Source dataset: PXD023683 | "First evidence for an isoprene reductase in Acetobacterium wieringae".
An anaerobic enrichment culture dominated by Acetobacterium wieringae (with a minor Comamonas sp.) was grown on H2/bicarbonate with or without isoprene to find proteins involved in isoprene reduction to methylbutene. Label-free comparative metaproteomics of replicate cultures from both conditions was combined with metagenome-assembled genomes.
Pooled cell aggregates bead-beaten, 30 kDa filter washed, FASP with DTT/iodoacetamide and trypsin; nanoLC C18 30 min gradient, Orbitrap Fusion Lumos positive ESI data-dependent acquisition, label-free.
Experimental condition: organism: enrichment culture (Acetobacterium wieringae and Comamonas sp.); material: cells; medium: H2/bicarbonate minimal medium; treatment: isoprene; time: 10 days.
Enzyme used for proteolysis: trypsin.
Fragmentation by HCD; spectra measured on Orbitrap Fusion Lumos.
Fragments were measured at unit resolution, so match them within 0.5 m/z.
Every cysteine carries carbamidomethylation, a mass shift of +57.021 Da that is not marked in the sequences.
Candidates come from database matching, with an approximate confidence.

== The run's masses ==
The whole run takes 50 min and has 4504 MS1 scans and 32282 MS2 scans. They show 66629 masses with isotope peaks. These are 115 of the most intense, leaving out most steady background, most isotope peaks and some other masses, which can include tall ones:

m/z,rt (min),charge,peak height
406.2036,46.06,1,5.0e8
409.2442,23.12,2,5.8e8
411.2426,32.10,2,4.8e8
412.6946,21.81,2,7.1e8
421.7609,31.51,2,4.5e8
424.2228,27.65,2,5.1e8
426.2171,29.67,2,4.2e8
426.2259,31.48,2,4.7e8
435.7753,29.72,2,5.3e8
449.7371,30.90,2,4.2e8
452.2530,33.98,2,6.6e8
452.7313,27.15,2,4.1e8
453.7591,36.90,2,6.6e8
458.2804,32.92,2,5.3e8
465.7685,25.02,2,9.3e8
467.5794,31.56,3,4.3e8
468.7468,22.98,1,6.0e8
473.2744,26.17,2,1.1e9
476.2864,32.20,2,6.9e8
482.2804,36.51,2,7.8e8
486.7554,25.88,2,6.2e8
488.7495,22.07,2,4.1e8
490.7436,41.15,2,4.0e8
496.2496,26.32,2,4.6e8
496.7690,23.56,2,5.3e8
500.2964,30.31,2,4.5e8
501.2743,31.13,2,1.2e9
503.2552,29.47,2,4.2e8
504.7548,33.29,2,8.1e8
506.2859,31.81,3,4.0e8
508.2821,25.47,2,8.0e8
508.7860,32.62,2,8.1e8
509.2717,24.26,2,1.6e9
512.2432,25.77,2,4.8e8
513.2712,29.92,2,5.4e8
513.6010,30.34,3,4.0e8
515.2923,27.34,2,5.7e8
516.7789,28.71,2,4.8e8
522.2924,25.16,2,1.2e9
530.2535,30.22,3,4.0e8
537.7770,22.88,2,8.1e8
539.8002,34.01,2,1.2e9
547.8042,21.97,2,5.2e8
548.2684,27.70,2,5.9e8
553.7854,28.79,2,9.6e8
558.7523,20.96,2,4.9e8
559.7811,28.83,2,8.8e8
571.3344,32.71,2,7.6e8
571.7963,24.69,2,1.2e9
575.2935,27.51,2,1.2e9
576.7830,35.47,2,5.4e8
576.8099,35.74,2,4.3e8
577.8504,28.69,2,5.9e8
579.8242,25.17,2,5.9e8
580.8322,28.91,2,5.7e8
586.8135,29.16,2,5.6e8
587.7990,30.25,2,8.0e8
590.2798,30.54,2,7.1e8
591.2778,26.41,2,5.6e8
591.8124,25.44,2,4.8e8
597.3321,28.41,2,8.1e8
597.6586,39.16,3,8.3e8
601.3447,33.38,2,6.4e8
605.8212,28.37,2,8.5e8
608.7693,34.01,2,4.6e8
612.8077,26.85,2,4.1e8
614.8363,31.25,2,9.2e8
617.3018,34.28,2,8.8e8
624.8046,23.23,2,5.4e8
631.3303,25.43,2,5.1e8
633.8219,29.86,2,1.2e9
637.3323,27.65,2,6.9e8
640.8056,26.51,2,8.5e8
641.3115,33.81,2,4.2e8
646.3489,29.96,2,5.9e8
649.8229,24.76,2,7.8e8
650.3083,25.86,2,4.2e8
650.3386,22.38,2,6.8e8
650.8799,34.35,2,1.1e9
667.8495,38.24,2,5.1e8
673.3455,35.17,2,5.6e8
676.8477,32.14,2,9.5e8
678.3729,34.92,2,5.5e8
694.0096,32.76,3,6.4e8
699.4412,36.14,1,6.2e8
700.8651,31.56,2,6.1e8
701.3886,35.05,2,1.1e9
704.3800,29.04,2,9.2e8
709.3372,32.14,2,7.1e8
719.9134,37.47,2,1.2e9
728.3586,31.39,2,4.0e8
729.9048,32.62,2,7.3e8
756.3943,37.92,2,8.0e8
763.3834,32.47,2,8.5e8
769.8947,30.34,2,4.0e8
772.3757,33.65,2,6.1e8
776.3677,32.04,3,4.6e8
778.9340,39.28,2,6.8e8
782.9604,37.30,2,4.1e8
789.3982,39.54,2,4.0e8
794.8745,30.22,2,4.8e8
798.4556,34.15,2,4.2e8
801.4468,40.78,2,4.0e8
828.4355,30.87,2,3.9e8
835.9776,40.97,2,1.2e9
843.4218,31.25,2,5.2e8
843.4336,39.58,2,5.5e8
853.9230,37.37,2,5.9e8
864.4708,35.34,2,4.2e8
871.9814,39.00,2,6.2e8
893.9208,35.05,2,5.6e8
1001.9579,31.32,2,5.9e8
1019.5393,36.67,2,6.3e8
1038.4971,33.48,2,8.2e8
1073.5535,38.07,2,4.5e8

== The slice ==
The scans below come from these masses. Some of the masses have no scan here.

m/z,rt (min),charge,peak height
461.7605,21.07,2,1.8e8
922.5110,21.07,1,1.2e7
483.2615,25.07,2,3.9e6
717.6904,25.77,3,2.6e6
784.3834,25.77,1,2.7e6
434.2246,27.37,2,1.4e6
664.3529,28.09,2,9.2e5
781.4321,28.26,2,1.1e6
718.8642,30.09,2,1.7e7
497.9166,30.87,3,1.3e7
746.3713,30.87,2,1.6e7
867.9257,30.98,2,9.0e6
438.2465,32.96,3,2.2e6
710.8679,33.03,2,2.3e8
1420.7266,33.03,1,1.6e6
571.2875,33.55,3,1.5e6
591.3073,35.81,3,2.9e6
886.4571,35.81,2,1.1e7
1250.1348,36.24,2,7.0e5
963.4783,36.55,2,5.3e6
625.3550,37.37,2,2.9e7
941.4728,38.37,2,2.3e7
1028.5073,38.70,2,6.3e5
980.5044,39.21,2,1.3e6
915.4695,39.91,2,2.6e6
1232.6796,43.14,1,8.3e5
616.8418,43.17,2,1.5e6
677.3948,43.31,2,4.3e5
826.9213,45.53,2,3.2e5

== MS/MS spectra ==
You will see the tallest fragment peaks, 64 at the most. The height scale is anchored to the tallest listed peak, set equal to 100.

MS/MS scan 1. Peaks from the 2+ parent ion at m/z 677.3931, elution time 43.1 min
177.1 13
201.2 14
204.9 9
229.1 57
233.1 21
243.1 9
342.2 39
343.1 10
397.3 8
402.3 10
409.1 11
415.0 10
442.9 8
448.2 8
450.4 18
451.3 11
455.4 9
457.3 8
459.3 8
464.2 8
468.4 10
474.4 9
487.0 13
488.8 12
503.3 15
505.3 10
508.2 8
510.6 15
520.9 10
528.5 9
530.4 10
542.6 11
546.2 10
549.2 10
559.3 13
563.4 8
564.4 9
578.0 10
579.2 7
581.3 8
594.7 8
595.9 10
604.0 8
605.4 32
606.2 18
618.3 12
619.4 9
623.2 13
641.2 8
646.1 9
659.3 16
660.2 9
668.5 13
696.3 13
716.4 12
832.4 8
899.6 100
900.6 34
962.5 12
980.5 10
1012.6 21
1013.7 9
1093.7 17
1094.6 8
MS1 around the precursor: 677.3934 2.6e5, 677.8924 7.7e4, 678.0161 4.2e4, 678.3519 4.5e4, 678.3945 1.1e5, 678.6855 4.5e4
Candidate: VEILPALDLWGK (99%)
Peak annotations: y4 at 503.3; y5 at 618.3; y8 at 899.6; y8^2+ at 450.4; y9 at 1012.6; y10^2+ at 563.4; b2 at 229.1; b3 at 342.2; b4 at 455.4; b6 at 623.2; b6-H2O at 605.4; a2 at 201.2; p-H2O^2+ at 668.5; y8 iso1 at 900.6; y9 iso1 at 1013.7

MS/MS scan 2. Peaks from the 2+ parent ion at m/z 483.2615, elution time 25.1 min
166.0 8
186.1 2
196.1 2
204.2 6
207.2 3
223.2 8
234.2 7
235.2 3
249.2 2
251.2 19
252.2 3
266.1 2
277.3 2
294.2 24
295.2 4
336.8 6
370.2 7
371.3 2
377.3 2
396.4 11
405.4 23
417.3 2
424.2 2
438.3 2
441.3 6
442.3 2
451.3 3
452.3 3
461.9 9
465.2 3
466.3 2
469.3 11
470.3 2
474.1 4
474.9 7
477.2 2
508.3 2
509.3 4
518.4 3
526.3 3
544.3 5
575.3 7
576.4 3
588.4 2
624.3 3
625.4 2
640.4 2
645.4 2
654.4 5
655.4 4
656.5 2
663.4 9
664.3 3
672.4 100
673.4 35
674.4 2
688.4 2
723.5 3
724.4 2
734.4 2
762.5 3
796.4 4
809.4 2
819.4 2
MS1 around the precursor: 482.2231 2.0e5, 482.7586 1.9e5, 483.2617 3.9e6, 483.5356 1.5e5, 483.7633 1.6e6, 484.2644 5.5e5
Candidate: (carb)-IHPGTNVGK (85%)
Peak annotations: y2 at 204.2; y4 at 417.3; y5 at 518.4; y6 at 575.3; y7 at 672.4; y8 at 809.4; y8^2+ at 405.4; b2 at 294.2; b6 at 663.4; b7 at 762.5; b8 at 819.4; y2-H2O at 186.1; y7-H2O at 654.4; y8-H2O^2+ at 396.4; b6-H2O at 645.4; y6 iso1 at 576.4; b6 iso1 at 664.3; y7 iso1 at 673.4

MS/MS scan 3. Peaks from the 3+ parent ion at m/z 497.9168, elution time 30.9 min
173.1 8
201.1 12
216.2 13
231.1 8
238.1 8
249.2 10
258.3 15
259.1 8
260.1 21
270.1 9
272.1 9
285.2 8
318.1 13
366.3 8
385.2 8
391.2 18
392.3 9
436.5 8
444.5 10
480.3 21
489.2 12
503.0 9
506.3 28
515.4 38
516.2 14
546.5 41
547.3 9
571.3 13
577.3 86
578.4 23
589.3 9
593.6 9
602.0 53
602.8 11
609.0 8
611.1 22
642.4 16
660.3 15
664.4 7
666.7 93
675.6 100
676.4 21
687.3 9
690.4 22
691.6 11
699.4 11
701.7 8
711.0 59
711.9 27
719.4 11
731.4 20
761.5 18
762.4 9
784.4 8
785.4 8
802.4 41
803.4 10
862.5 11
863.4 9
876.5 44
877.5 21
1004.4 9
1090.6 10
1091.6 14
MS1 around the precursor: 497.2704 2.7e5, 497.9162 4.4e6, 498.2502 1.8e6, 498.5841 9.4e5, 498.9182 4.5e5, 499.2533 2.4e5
Candidate: AAEESKDAIADMIK (99%)
Peak annotations: y2 at 260.1; y3 at 391.2; y4 at 506.3; y5 at 577.3; y6 at 690.4; y7 at 761.5; y8 at 876.5; y9^2+ at 503.0; y10 at 1091.6; y10^2+ at 546.5; y11^2+ at 611.1; y12^2+ at 675.6; y13^2+ at 711.0; b3 at 272.1; b7 at 731.4; b7^2+ at 366.3; b8 at 802.4; y4-NH3 at 489.2; y11-H2O^2+ at 602.0; y13-H2O^2+ at 701.7; b8-H2O at 784.4; b8-NH3 at 785.4; b13-H2O^2+ at 664.4; y5 iso1 at 578.4; y6 iso1 at 691.6; y7 iso1 at 762.4; b8 iso1 at 803.4; y8 iso1 at 877.5

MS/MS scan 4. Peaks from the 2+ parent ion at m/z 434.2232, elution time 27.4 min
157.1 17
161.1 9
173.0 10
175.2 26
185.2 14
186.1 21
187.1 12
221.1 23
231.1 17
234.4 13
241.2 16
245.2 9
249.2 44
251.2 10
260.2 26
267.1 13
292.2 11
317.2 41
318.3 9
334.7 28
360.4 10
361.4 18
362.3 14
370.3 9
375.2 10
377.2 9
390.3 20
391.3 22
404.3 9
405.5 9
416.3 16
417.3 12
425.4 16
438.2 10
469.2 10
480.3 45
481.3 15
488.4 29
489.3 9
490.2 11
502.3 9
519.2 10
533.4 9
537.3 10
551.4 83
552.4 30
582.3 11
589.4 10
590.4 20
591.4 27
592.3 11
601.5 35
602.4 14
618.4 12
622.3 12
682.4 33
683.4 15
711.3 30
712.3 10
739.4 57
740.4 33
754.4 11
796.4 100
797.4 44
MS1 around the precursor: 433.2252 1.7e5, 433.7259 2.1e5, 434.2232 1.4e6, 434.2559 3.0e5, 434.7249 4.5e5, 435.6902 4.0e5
Candidate: AGGMAYGIK (99%)
Peak annotations: y2 at 260.2; y4 at 480.3; y5 at 551.4; y6 at 682.4; y7 at 739.4; y8 at 796.4; b3 at 186.1; y3 or b4 at 317.2; y7^2+ or b5-H2O at 370.3; p-H2O^2+ at 425.4; y4 iso1 at 481.3; y5 iso1 at 552.4; y6 iso1 at 683.4; y7 iso1 at 740.4; y8 iso1 at 797.4

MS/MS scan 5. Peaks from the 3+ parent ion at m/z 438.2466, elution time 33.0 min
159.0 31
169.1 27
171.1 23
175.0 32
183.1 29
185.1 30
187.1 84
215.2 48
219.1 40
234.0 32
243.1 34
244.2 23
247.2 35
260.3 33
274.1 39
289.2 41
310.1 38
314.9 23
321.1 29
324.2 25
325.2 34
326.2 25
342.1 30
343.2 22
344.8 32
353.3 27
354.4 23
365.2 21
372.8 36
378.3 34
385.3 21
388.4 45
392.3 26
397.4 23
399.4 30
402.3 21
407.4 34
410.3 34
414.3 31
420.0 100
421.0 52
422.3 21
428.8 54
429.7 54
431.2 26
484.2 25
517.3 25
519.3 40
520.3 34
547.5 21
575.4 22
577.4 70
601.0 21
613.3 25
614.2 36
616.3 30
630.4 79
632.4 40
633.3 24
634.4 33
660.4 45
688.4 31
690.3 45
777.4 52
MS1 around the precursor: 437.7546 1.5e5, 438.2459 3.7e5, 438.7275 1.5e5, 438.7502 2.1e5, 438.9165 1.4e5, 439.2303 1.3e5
Candidate: LEENIHGFILK (90%)
Peak annotations: y2 at 260.3; y5 at 577.4; y5^2+ at 289.2; y7^2+ at 414.3; b2 at 243.1; b7^2+ at 397.4; a2 at 215.2

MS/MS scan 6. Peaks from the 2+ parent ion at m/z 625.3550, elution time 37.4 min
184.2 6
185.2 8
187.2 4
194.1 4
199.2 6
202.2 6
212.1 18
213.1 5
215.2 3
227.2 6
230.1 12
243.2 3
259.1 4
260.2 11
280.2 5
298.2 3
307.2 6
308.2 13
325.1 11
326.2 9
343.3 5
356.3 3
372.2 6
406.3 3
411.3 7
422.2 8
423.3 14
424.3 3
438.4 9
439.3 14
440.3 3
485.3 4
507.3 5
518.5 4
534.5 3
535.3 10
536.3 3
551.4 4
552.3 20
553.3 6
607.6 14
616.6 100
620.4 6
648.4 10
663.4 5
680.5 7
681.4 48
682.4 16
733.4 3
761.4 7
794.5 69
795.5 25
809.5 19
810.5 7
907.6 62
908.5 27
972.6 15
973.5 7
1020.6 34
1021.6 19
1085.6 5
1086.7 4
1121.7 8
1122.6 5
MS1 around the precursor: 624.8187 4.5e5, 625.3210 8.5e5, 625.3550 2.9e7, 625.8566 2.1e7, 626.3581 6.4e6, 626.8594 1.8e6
Candidate: QTILLEEYIK (99%)
Peak annotations: y2 at 260.2; y3 at 423.3; y4 at 552.3; y5 at 681.4; y6 at 794.5; y7 at 907.6; y8 at 1020.6; y9 at 1121.7; b2 at 230.1; b3 at 343.3; y2-NH3 at 243.2; y3-NH3 at 406.3; y4-NH3 at 535.3; y5-H2O at 663.4; b2-H2O at 212.1; b3-H2O at 325.1; b4-H2O at 438.4; b4-NH3 at 439.3; b5-H2O at 551.4; b6-H2O at 680.5; b7-H2O at 809.5; b8-H2O at 972.6; b9-H2O at 1085.6; a2 at 202.2; p-H2O^2+ at 616.6; y3 iso1 at 424.3; b4-NH3 iso1 at 440.3; y4-NH3 iso1 at 536.3; y4 iso1 at 553.3; y5 iso1 at 682.4; y6 iso1 at 795.5; y7 iso1 at 908.5; y8 iso1 at 1021.6; y9 iso1 at 1122.6

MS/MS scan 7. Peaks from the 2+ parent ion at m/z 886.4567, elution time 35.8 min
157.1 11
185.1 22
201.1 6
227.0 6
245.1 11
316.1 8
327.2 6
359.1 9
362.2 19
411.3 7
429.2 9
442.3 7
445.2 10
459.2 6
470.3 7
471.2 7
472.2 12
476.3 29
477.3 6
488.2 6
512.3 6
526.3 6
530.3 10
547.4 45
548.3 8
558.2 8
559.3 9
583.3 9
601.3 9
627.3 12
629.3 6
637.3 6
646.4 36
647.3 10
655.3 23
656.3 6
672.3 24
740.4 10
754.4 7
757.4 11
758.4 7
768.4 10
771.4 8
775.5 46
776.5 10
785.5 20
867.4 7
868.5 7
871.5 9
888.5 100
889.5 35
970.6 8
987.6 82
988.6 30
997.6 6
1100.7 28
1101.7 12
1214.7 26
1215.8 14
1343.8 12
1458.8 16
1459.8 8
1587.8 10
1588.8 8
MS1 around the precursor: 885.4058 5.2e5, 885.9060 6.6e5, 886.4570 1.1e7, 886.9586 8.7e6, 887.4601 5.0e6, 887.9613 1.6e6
Candidate: IAEDENLVLEVANSQK (99%)
Peak annotations: y3 at 362.2; y4 at 476.3; y5 at 547.4; y6 at 646.4; y7 at 775.5; y8 at 888.5; y9 at 987.6; y10 at 1100.7; y11 at 1214.7; y12 at 1343.8; y13 at 1458.8; y14 at 1587.8; b2 at 185.1; b4 at 429.2; b5 at 558.2; b6 at 672.3; b7 at 785.5; b9 at 997.6; y4-NH3 at 459.2; y6-NH3 at 629.3; y8-NH3 at 871.5; y9-NH3 at 970.6; b4-H2O at 411.3; b6-NH3 at 655.3; b7-NH3 at 768.4; b8-NH3 at 867.4; a2 at 157.1; a5 or y5-NH3 at 530.3; a7 or y7-H2O at 757.4; y4 iso1 at 477.3; y5 iso1 at 548.3; y6 iso1 at 647.3; b6-NH3 iso1 at 656.3; y7 iso1 at 776.5; y8 iso1 at 889.5; y9 iso1 at 988.6; y10 iso1 at 1101.7; y11 iso1 at 1215.8; y13 iso1 at 1459.8; y14 iso1 at 1588.8

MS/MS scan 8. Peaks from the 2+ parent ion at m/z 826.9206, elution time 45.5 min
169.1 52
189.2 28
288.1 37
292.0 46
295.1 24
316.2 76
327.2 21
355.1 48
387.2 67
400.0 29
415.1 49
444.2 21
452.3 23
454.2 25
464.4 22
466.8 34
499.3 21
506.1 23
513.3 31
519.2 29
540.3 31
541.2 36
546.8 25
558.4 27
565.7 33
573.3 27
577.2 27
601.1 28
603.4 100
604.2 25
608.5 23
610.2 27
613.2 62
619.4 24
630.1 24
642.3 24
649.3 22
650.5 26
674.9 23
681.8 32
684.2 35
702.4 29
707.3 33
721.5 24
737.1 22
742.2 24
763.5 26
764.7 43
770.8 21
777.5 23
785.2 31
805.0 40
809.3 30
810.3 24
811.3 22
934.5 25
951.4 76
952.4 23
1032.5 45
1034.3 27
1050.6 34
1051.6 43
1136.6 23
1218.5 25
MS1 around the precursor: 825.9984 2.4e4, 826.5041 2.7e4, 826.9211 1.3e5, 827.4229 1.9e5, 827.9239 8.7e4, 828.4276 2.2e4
Candidate: VADTNGVYMVPAFVGL (98%)
Peak annotations: y2 at 189.2; y3 at 288.1; y6 at 603.4; y7 at 702.4; b4 at 387.2; b6 at 558.4; b9 at 951.4; b10 at 1050.6; b12 at 1218.5; b6-H2O at 540.3; b6-NH3 at 541.2; b10-H2O at 1032.5; y6 iso1 at 604.2; b9 iso1 at 952.4

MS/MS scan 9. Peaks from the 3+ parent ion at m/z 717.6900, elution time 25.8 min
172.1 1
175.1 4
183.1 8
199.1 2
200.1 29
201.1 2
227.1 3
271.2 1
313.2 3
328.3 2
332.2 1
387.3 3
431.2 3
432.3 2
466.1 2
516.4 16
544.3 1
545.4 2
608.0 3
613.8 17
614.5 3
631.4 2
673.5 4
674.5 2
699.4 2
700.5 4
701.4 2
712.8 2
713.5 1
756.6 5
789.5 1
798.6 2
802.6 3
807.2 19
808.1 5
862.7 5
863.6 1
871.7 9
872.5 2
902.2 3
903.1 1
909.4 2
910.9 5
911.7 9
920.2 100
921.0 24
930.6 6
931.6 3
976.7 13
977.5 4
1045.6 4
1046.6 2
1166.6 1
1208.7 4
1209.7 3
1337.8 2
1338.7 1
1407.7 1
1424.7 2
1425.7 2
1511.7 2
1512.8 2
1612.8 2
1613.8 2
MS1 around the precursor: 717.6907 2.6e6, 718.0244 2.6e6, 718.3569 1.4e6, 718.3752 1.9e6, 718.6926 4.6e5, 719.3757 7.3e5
Candidate: AQIPETSSEYDKEKLQER (99%)
Peak annotations: y1 at 175.1; y4 at 545.4; y5 at 673.5; y6 at 802.6; y7 at 930.6; y8 at 1045.6; y9 at 1208.7; y10 at 1337.8; y11 at 1424.7; y11^2+ at 712.8; y12 at 1511.7; y12^2+ at 756.6; y13 at 1612.8; y13^2+ at 807.2; y14^2+ at 871.7; y15^2+ at 920.2; y15^3+ at 613.8; y16^2+ at 976.7; b2 at 200.1; b3 at 313.2; y15-NH3^2+ at 911.7; b2-NH3 at 183.1; y5 iso1 at 674.5; y7 iso1 at 931.6; y8 iso1 at 1046.6; y9 iso1 at 1209.7; y10 iso1 at 1338.7; y11 iso1 at 1425.7; y12 iso1 at 1512.8; y13 iso1 at 1613.8

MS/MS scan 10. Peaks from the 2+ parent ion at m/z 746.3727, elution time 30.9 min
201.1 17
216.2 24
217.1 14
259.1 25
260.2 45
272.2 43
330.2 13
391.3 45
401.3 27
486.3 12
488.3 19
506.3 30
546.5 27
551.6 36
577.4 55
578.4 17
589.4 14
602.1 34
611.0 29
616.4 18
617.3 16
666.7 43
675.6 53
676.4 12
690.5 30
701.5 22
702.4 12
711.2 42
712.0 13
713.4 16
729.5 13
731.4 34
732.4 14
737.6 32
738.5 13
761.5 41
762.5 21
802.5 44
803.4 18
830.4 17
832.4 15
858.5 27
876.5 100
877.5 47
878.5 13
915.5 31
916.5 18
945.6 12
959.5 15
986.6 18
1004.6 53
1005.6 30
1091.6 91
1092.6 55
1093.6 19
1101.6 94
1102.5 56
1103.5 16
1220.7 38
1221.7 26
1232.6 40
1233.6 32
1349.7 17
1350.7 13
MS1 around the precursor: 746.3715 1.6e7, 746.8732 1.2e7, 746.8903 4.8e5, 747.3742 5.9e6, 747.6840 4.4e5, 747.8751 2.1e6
Same neutral mass as scan 3, in a different charge state and at about the same time. Shared peaks include that scan's y6, y7, y8, y10, y10^2+, y11^2+, y12^2+ and y13^2+.
Candidate: AAEESKDAIADMIK (99%)
Peak annotations: y2 at 260.2; y3 at 391.3; y4 at 506.3; y5 at 577.4; y6 at 690.5; y7 at 761.5; y8 at 876.5; y9 at 1004.6; y10 at 1091.6; y10^2+ at 546.5; y11 at 1220.7; y11^2+ at 611.0; y12 at 1349.7; y12^2+ at 675.6; y13^2+ at 711.2; b3 at 272.2; b4 at 401.3; b6 at 616.4; b7 at 731.4; b8 at 802.5; b9 at 915.5; b10 at 986.6; b11 at 1101.6; b12 at 1232.6; y8-H2O at 858.5; b7-H2O at 713.4; b5 or y4-H2O at 488.3; p-H2O^2+ at 737.6; y5 iso1 at 578.4; b7 iso1 at 732.4; y7 iso1 at 762.5; b8 iso1 at 803.4; y8 iso1 at 877.5; b9 iso1 at 916.5; y9 iso1 at 1005.6; y10 iso1 at 1092.6; b11 iso1 at 1102.5; y11 iso1 at 1221.7; b12 iso1 at 1233.6; y12 iso1 at 1350.7

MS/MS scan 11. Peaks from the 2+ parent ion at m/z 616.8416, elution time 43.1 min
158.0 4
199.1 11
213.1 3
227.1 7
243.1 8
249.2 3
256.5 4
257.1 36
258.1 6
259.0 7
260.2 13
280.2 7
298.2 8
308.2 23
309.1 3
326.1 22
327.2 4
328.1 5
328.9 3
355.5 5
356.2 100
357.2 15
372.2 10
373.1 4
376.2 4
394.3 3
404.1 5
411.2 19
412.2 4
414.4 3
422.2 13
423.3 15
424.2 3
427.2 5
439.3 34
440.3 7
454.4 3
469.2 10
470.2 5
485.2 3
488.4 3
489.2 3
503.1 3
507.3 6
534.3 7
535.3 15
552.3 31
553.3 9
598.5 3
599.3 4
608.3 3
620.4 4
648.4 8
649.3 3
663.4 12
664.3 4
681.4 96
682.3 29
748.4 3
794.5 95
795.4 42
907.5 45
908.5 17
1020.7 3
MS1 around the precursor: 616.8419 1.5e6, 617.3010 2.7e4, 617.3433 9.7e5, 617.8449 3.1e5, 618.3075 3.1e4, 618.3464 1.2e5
Compared with scan 6, this peptide measures about 17.03 Da lighter. Shared peaks include that scan's y2, y3, y5, y6, y7 and y8. Shifted by that mass: that scan's b2 to 213.1, b3 to 326.1.
Candidate: (pyro)-QTILLEEYIK (99%)
Peak annotations: y2 at 260.2; y3 at 423.3; y5 at 681.4; y6 at 794.5; y7 at 907.5; y7^2+ at 454.4; y8 at 1020.7; b2 at 213.1; b3 at 326.1; b4 at 439.3; y2-NH3 at 243.1; b3-H2O at 308.2; b4-NH3 at 422.2; a3 at 298.2; a4 at 411.2; b5-NH3 or y4-NH3 at 535.3; y4 or b5 at 552.3; b6-H2O or y5-H2O at 663.4; y3 iso1 at 424.2; b4 iso1 at 440.3; y5 iso1 at 682.3; y6 iso1 at 795.4; y7 iso1 at 908.5

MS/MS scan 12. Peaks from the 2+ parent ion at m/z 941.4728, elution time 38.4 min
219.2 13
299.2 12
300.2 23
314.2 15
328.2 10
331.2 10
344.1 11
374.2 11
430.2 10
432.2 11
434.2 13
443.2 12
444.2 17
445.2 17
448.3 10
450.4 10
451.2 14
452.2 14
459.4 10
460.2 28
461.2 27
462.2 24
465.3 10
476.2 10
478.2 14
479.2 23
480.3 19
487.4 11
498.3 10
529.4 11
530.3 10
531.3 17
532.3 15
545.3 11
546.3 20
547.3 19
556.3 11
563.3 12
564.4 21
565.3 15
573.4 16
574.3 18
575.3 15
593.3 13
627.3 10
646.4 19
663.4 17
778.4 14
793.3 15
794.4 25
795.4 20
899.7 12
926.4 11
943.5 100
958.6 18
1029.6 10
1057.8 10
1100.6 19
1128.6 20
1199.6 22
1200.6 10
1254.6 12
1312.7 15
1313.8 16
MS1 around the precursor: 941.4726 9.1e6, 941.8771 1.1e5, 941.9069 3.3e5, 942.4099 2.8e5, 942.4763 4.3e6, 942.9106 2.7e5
Candidate: no reliable match

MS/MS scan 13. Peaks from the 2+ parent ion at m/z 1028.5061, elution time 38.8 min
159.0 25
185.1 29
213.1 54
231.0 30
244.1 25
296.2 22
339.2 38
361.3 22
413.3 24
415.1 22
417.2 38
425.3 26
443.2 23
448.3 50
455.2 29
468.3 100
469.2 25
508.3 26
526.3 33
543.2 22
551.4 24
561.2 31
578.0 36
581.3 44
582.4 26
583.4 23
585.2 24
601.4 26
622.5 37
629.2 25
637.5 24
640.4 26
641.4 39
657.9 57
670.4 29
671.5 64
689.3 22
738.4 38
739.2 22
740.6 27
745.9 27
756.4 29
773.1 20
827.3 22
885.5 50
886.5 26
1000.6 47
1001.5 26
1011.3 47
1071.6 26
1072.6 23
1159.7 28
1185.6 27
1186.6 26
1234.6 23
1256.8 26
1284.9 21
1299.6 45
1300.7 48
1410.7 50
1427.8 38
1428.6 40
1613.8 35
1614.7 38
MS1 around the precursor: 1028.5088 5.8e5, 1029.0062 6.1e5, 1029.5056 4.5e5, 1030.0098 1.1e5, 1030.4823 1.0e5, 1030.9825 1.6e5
Candidate: LVTEWQNNADFTEFTLK (99%)
Peak annotations: y3 at 361.3; y4 at 508.3; y5 at 637.5; y6 at 738.4; y7 at 885.5; y8 at 1000.6; y9 at 1071.6; y10 at 1185.6; y11 at 1299.6; y12 at 1427.8; y13 at 1613.8; b2 at 213.1; b4 at 443.2; b5 at 629.2; b3-H2O at 296.2; b4-H2O at 425.3; b11-H2O at 1300.7; a2 at 185.1; a4 at 415.1; a5 at 601.4; W immonium at 159.0; y6 iso1 at 739.2; y7 iso1 at 886.5; y8 iso1 at 1001.5; y12 iso1 at 1428.6; y13 iso1 at 1614.7

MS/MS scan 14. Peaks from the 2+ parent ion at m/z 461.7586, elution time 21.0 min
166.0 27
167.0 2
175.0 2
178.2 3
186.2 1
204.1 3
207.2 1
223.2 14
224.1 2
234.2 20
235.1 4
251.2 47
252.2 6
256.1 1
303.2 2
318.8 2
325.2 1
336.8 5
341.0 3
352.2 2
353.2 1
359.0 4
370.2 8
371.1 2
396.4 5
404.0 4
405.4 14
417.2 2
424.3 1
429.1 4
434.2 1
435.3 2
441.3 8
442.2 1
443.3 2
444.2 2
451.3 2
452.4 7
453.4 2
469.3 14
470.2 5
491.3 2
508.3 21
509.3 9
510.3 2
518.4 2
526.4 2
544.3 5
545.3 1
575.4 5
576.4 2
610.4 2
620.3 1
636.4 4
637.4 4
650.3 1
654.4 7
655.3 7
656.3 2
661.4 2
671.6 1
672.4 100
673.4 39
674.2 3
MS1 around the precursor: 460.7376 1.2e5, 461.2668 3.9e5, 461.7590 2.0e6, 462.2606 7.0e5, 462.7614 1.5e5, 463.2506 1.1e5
Against scan 2, this peptide measures about 43.01 Da lighter. The peaks in common include that scan's y2, y4, y6 and y7. Shifted by that mass: that scan's b2 to 251.2.
Candidate: IHPGTNVGK (99%)
Peak annotations: y2 at 204.1; y4 at 417.2; y6 at 575.4; y7 at 672.4; b2 at 251.2; y7-H2O at 654.4; b2-NH3 at 234.2; a2 at 223.2; y8^2+ or b4 at 405.4; y6 iso1 at 576.4; y7 iso1 at 673.4

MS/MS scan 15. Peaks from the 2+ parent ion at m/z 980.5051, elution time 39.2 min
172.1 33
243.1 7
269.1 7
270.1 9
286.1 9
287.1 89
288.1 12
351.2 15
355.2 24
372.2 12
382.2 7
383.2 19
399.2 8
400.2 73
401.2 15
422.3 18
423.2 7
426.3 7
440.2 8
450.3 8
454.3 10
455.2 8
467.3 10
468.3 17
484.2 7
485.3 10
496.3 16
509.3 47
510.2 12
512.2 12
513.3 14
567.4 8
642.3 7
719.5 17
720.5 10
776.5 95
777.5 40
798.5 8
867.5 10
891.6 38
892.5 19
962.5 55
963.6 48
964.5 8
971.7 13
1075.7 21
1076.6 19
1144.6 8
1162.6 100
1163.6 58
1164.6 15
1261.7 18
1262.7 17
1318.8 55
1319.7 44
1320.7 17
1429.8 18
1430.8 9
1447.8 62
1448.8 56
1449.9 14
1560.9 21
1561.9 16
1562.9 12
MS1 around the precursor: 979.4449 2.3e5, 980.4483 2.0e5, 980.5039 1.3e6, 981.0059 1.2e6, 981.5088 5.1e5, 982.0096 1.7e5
Candidate: NGDLIEGVSLADGPISAGFK (99%)
Peak annotations: y3 at 351.2; y4 at 422.3; y5 at 509.3; y7 at 719.5; y8 at 776.5; y9 at 891.6; y10 at 962.5; y11 at 1075.7; y12 at 1162.6; y13 at 1261.7; y14 at 1318.8; y15 at 1447.8; y16 at 1560.9; b2 at 172.1; b3 at 287.1; b4 at 400.2; b5 at 513.3; b6 at 642.3; b8 at 798.5; y12-H2O at 1144.6; y15-H2O at 1429.8; b3-H2O at 269.1; b3-NH3 at 270.1; b4-H2O at 382.2; b4-NH3 at 383.2; b5-NH3 at 496.3; b9-H2O at 867.5; a4 at 372.2; a5 at 485.3; p-H2O^2+ at 971.7; b4 iso1 at 401.2; y4 iso1 at 423.2; y5 iso1 at 510.2; y7 iso1 at 720.5; y8 iso1 at 777.5; y9 iso1 at 892.5; y12 iso1 at 1163.6; y13 iso1 at 1262.7; y14 iso1 at 1319.7; y15-H2O iso1 at 1430.8; y15 iso1 at 1448.8; y16 iso1 at 1561.9

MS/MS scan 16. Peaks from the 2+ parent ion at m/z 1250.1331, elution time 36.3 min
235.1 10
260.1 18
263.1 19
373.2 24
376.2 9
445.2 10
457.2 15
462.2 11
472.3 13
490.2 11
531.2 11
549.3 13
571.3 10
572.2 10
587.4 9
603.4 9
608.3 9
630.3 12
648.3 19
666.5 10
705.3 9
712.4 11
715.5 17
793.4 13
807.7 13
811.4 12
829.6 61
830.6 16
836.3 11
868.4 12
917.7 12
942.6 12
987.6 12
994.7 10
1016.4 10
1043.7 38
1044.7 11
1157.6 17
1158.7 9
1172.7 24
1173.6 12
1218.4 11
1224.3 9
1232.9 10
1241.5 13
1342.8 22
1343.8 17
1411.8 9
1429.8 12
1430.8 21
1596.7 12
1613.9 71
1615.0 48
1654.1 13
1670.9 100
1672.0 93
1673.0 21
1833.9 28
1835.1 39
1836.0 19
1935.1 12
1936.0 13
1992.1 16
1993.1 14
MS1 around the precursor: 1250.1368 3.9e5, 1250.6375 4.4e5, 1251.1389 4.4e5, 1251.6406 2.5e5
Candidate: VYSSAGTYGPSSGLETINQDVIIK (99%)
Peak annotations: y2 at 260.1; y3 at 373.2; y4 at 472.3; y5 at 587.4; y6 at 715.5; y7 at 829.6; y8 at 942.6; y9 at 1043.7; y10 at 1172.7; y12 at 1342.8; y13 at 1429.8; y15 at 1613.9; y15^2+ at 807.7; y16 at 1670.9; y17 at 1833.9; y17^2+ at 917.7; y18 at 1935.1; y19 at 1992.1; b2 at 263.1; b12 at 1157.6; y13-H2O at 1411.8; y19-H2O^2+ at 987.6; b7-H2O at 648.3; b8-H2O at 811.4; b9-H2O at 868.4; a2 at 235.1; p-H2O^2+ at 1241.5; y7 iso1 at 830.6; y9 iso1 at 1044.7; b12 iso1 at 1158.7; y10 iso1 at 1173.6; y12 iso1 at 1343.8; y15 iso1 at 1615.0; y16 iso1 at 1672.0; y17 iso1 at 1835.1; y18 iso1 at 1936.0; y19 iso1 at 1993.1

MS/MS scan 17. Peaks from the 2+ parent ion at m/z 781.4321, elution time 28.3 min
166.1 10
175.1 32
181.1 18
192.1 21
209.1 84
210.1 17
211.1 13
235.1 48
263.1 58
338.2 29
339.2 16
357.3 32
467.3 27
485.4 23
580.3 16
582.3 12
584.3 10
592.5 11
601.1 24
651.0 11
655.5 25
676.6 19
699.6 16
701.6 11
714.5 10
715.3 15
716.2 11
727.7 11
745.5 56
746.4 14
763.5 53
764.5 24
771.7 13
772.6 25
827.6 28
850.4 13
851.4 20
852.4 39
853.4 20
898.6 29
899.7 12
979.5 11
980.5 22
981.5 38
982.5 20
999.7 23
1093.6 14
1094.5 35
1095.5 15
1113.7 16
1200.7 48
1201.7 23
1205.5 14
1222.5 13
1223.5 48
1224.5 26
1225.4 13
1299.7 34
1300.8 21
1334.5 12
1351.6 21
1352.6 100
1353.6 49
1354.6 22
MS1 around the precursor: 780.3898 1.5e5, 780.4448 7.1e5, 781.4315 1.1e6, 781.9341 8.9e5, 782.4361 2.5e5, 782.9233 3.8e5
Candidate: YVVSNTAGDGIKPLK (99%)
Peak annotations: y3 at 357.3; y4 at 485.4; y6 at 655.5; y8 at 827.6; y9 at 898.6; y10 at 999.7; y11 at 1113.7; y12 at 1200.7; y12^2+ at 601.1; y13 at 1299.7; b2 at 263.1; y4-H2O at 467.3; a2 at 235.1; p-H2O^2+ at 772.6; y9 iso1 at 899.7; y12 iso1 at 1201.7; y13 iso1 at 1300.8

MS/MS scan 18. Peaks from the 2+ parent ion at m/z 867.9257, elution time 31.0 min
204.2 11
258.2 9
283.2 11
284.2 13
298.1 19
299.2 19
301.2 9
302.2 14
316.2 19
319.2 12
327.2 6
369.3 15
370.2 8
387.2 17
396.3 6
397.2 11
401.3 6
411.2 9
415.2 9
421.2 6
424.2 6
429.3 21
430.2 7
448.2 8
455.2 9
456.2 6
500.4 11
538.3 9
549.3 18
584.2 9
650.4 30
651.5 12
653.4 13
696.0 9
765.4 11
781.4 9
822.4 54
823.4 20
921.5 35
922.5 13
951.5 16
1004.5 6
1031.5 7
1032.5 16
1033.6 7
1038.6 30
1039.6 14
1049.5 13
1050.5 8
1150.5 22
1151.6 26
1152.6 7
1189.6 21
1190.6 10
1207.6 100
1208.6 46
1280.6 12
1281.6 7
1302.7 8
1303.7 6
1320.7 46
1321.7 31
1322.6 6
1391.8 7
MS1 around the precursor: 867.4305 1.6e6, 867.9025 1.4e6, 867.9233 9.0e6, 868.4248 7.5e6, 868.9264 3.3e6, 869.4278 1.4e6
Candidate: VN(deam)SILGTQVGDTTEDGK (90%) or VNSILGTQVGDTTEDGK at M+1 (5%)
The 1 Da shift has two readings: isotope or deamidation.
Peak annotations (top candidate): y2 at 204.2; y3 at 319.2; y4 at 448.2; y5 at 549.3; y6 at 650.4; y7 at 765.4; y8 at 822.4; y9 at 921.5; y10 at 1049.5; y11 at 1150.5; y12 at 1207.6; y13 at 1320.7; b3 at 302.2; b4 at 415.2; y3-H2O at 301.2; y10-H2O at 1031.5; y10-NH3 at 1032.5; y12-H2O at 1189.6; y13-H2O at 1302.7; b3-H2O at 284.2; b4-H2O at 397.2; a4 at 387.2; a5 at 500.4; y6 iso1 at 651.5; y8 iso1 at 823.4; y9 iso1 at 922.5; y10-NH3 iso1 at 1033.6; y10 iso1 at 1050.5; y12 iso1 at 1208.6; y13 iso1 at 1321.7

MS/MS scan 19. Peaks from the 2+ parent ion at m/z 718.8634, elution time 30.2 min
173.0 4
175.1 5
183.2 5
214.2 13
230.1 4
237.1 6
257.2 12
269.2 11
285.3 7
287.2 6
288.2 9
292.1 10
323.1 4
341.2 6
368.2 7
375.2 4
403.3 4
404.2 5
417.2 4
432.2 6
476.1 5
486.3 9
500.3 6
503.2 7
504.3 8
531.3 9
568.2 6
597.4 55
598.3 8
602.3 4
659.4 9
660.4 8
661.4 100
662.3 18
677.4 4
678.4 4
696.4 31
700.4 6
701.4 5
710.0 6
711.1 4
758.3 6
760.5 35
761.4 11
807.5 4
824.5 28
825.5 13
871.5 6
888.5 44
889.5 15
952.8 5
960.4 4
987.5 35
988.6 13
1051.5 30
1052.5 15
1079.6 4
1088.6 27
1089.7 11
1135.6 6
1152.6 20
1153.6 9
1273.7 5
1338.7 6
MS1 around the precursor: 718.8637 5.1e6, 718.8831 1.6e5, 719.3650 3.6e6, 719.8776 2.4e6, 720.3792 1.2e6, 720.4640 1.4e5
Candidate: VGGATYQVPM(ox)EIR (99%)
Peak annotations: y1 at 175.1; y2 at 288.2; y3 at 417.2; y5 at 661.4; y6 at 760.5; y7 at 888.5; y8 at 1051.5; y9 at 1152.6; b3 at 214.2; b4 at 285.3; b7 at 677.4; y7-NH3 at 871.5; y9-NH3 at 1135.6; b5-H2O at 368.2; b6-H2O at 531.3; b7-H2O at 659.4; a4 at 257.2; p-H2O^2+ at 710.0; y5 iso1 at 662.3; y6 iso1 at 761.4; y7 iso1 at 889.5; y8 iso1 at 1052.5; y9 iso1 at 1153.6

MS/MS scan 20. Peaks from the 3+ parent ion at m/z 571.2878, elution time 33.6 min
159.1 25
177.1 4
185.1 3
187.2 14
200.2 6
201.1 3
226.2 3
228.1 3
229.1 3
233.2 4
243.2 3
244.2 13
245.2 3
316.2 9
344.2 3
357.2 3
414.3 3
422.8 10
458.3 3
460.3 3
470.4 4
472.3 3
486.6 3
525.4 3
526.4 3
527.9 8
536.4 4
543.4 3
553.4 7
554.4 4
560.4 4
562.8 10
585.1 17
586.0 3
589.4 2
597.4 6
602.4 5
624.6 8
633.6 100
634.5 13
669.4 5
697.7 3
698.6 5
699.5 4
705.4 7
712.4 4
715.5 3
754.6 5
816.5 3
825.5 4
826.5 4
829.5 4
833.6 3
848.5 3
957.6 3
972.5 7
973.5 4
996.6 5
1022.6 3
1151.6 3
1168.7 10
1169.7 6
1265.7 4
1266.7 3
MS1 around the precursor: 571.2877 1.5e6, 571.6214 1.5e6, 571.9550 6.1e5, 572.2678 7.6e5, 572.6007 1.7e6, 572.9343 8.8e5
Candidate: SVEMPPVFIDHGQGAK (99%)
Peak annotations: y5 at 460.3; y6 at 597.4; y7 at 712.4; y8 at 825.5; y9 at 972.5; y11 at 1168.7; y11^2+ at 585.1; y12 at 1265.7; y12^2+ at 633.6; y12^3+ at 422.8; b2 at 187.2; b3 at 316.2; y2-H2O at 200.2; y11-NH3 at 1151.6; y12-H2O^2+ at 624.6; a2 at 159.1; y9 iso1 at 973.5; y11 iso1 at 1169.7; y12 iso1 at 1266.7

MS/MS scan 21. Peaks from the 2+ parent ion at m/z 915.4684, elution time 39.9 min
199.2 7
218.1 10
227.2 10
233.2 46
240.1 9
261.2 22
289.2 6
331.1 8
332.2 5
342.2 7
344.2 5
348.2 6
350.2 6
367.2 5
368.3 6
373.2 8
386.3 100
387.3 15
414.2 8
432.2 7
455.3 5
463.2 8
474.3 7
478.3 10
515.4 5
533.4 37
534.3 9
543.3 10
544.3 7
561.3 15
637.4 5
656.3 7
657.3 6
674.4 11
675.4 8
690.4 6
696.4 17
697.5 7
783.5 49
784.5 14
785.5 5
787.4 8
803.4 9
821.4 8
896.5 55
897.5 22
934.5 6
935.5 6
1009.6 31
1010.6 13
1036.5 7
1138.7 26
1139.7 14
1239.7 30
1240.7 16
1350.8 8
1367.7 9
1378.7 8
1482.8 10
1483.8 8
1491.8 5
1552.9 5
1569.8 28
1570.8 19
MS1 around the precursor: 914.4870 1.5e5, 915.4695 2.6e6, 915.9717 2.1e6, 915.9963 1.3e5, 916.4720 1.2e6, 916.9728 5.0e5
Candidate: IFSDQTEILSYFPAAK (99%)
Peak annotations: y2 at 218.1; y3 at 289.2; y4 at 386.3; y5 at 533.4; y6 at 696.4; y7 at 783.5; y8 at 896.5; y9 at 1009.6; y10 at 1138.7; y11 at 1239.7; y12 at 1367.7; y13 at 1482.8; y14 at 1569.8; b2 at 261.2; b3 at 348.2; b4 at 463.2; b7 at 821.4; b8 at 934.5; y4-H2O at 368.3; y5-H2O at 515.4; y12-NH3 at 1350.8; y14-NH3 at 1552.9; b6-H2O at 674.4; b7-H2O at 803.4; a2 at 233.2; y4 iso1 at 387.3; y5 iso1 at 534.3; y6 iso1 at 697.5; y7 iso1 at 784.5; y8 iso1 at 897.5; y9 iso1 at 1010.6; y10 iso1 at 1139.7; y11 iso1 at 1240.7; y13 iso1 at 1483.8; y14 iso1 at 1570.8

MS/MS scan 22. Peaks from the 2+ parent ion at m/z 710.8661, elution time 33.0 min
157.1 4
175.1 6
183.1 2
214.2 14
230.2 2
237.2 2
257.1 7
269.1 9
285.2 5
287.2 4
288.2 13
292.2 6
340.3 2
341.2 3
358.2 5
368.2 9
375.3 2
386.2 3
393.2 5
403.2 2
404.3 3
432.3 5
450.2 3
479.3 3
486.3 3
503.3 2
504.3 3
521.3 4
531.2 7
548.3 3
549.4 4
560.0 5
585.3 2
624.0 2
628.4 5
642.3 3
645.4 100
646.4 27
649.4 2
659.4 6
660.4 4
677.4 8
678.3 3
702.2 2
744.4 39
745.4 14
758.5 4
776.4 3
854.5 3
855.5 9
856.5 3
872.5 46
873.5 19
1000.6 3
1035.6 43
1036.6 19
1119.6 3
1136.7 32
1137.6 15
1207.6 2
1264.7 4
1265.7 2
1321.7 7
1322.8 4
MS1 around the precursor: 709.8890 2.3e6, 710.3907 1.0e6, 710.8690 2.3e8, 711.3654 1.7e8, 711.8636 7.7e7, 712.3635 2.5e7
Relative to scan 19, this peptide measures about 15.99 Da lighter. Recurring here: that scan's b3, b4, b7, y1 and y2. Shifted by that mass: that scan's y5 to 645.4, y6 to 744.4, y7 to 872.5, y8 to 1035.6, y9 to 1136.7.
Candidate: VGGATYQVPMEIR (99%)
Peak annotations: y1 at 175.1; y2 at 288.2; y4 at 548.3; y5 at 645.4; y6 at 744.4; y7 at 872.5; y8 at 1035.6; y9 at 1136.7; y10 at 1207.6; y11 at 1264.7; y12 at 1321.7; b3 at 214.2; b4 at 285.2; b5 at 386.2; b6 at 549.4; b7 at 677.4; b8 at 776.4; b9 at 873.5; y5-NH3 at 628.4; y7-H2O at 854.5; y9-NH3 at 1119.6; b5-H2O at 368.2; b7-H2O at 659.4; b8-H2O at 758.5; a4 at 257.1; a5 at 358.2; a6 at 521.3; a7 at 649.4; b9-H2O or y7-NH3 at 855.5; y5 iso1 at 646.4; b7 iso1 at 678.3; y6 iso1 at 745.4; y8 iso1 at 1036.6; y9 iso1 at 1137.6; y11 iso1 at 1265.7; y12 iso1 at 1322.8

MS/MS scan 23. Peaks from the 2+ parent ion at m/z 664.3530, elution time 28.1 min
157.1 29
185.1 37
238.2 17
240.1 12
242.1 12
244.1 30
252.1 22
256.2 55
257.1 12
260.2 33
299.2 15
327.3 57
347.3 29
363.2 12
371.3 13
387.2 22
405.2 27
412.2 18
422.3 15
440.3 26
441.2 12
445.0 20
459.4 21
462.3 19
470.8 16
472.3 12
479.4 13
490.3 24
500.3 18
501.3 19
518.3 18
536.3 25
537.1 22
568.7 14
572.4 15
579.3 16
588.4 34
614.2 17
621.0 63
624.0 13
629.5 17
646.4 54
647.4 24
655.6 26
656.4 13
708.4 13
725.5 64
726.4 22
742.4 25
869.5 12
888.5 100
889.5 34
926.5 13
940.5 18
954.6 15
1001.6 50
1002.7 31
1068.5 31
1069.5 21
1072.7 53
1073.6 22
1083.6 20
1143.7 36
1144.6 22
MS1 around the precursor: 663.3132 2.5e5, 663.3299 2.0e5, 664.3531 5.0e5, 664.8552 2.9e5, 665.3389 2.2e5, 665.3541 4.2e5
Candidate: SPAALYHEAQLK (99%)
Peak annotations: y2 at 260.2; y4 at 459.4; y5 at 588.4; y6 at 725.5; y7 at 888.5; y7^2+ at 445.0; y8 at 1001.6; y8^2+ at 501.3; y9 at 1072.7; y9^2+ at 537.1; y10 at 1143.7; y10^2+ at 572.4; y11^2+ at 621.0; b2 at 185.1; b3 at 256.2; b4 at 327.3; b5 at 440.3; b8 at 869.5; b9 at 940.5; b10 at 1068.5; y3-NH3 at 371.3; y6-NH3 at 708.4; b3-H2O at 238.2; b5-H2O at 422.3; a2 at 157.1; a4 at 299.2; a5 at 412.2; p-H2O^2+ at 655.6; y6 iso1 at 726.4; y7 iso1 at 889.5; y8 iso1 at 1002.7; b10 iso1 at 1069.5; y9 iso1 at 1073.6; y10 iso1 at 1144.6

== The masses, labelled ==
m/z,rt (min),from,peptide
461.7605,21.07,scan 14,IHPGTNVGK
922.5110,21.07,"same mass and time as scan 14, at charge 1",IHPGTNVGK
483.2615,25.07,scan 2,(carb)-IHPGTNVGK
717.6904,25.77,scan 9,AQIPETSSEYDKEKLQER
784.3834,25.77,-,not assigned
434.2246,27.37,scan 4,AGGMAYGIK
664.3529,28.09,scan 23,SPAALYHEAQLK
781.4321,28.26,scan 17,YVVSNTAGDGIKPLK
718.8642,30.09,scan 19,VGGATYQVPM(ox)EIR
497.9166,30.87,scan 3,AAEESKDAIADMIK
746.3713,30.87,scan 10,AAEESKDAIADMIK
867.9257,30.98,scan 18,VN(deam)SILGTQVGDTTEDGK
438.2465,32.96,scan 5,LEENIHGFILK
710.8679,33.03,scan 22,VGGATYQVPMEIR
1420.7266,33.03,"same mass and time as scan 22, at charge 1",VGGATYQVPMEIR
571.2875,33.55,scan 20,SVEMPPVFIDHGQGAK
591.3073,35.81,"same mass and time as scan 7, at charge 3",IAEDENLVLEVANSQK
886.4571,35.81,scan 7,IAEDENLVLEVANSQK
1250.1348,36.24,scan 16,VYSSAGTYGPSSGLETINQDVIIK
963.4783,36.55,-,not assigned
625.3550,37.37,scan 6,QTILLEEYIK
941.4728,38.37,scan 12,not assigned
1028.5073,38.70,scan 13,LVTEWQNNADFTEFTLK
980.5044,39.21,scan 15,NGDLIEGVSLADGPISAGFK
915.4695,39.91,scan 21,IFSDQTEILSYFPAAK
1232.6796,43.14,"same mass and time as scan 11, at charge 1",(pyro)-QTILLEEYIK
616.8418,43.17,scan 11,(pyro)-QTILLEEYIK
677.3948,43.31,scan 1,VEILPALDLWGK
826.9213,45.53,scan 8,VADTNGVYMVPAFVGL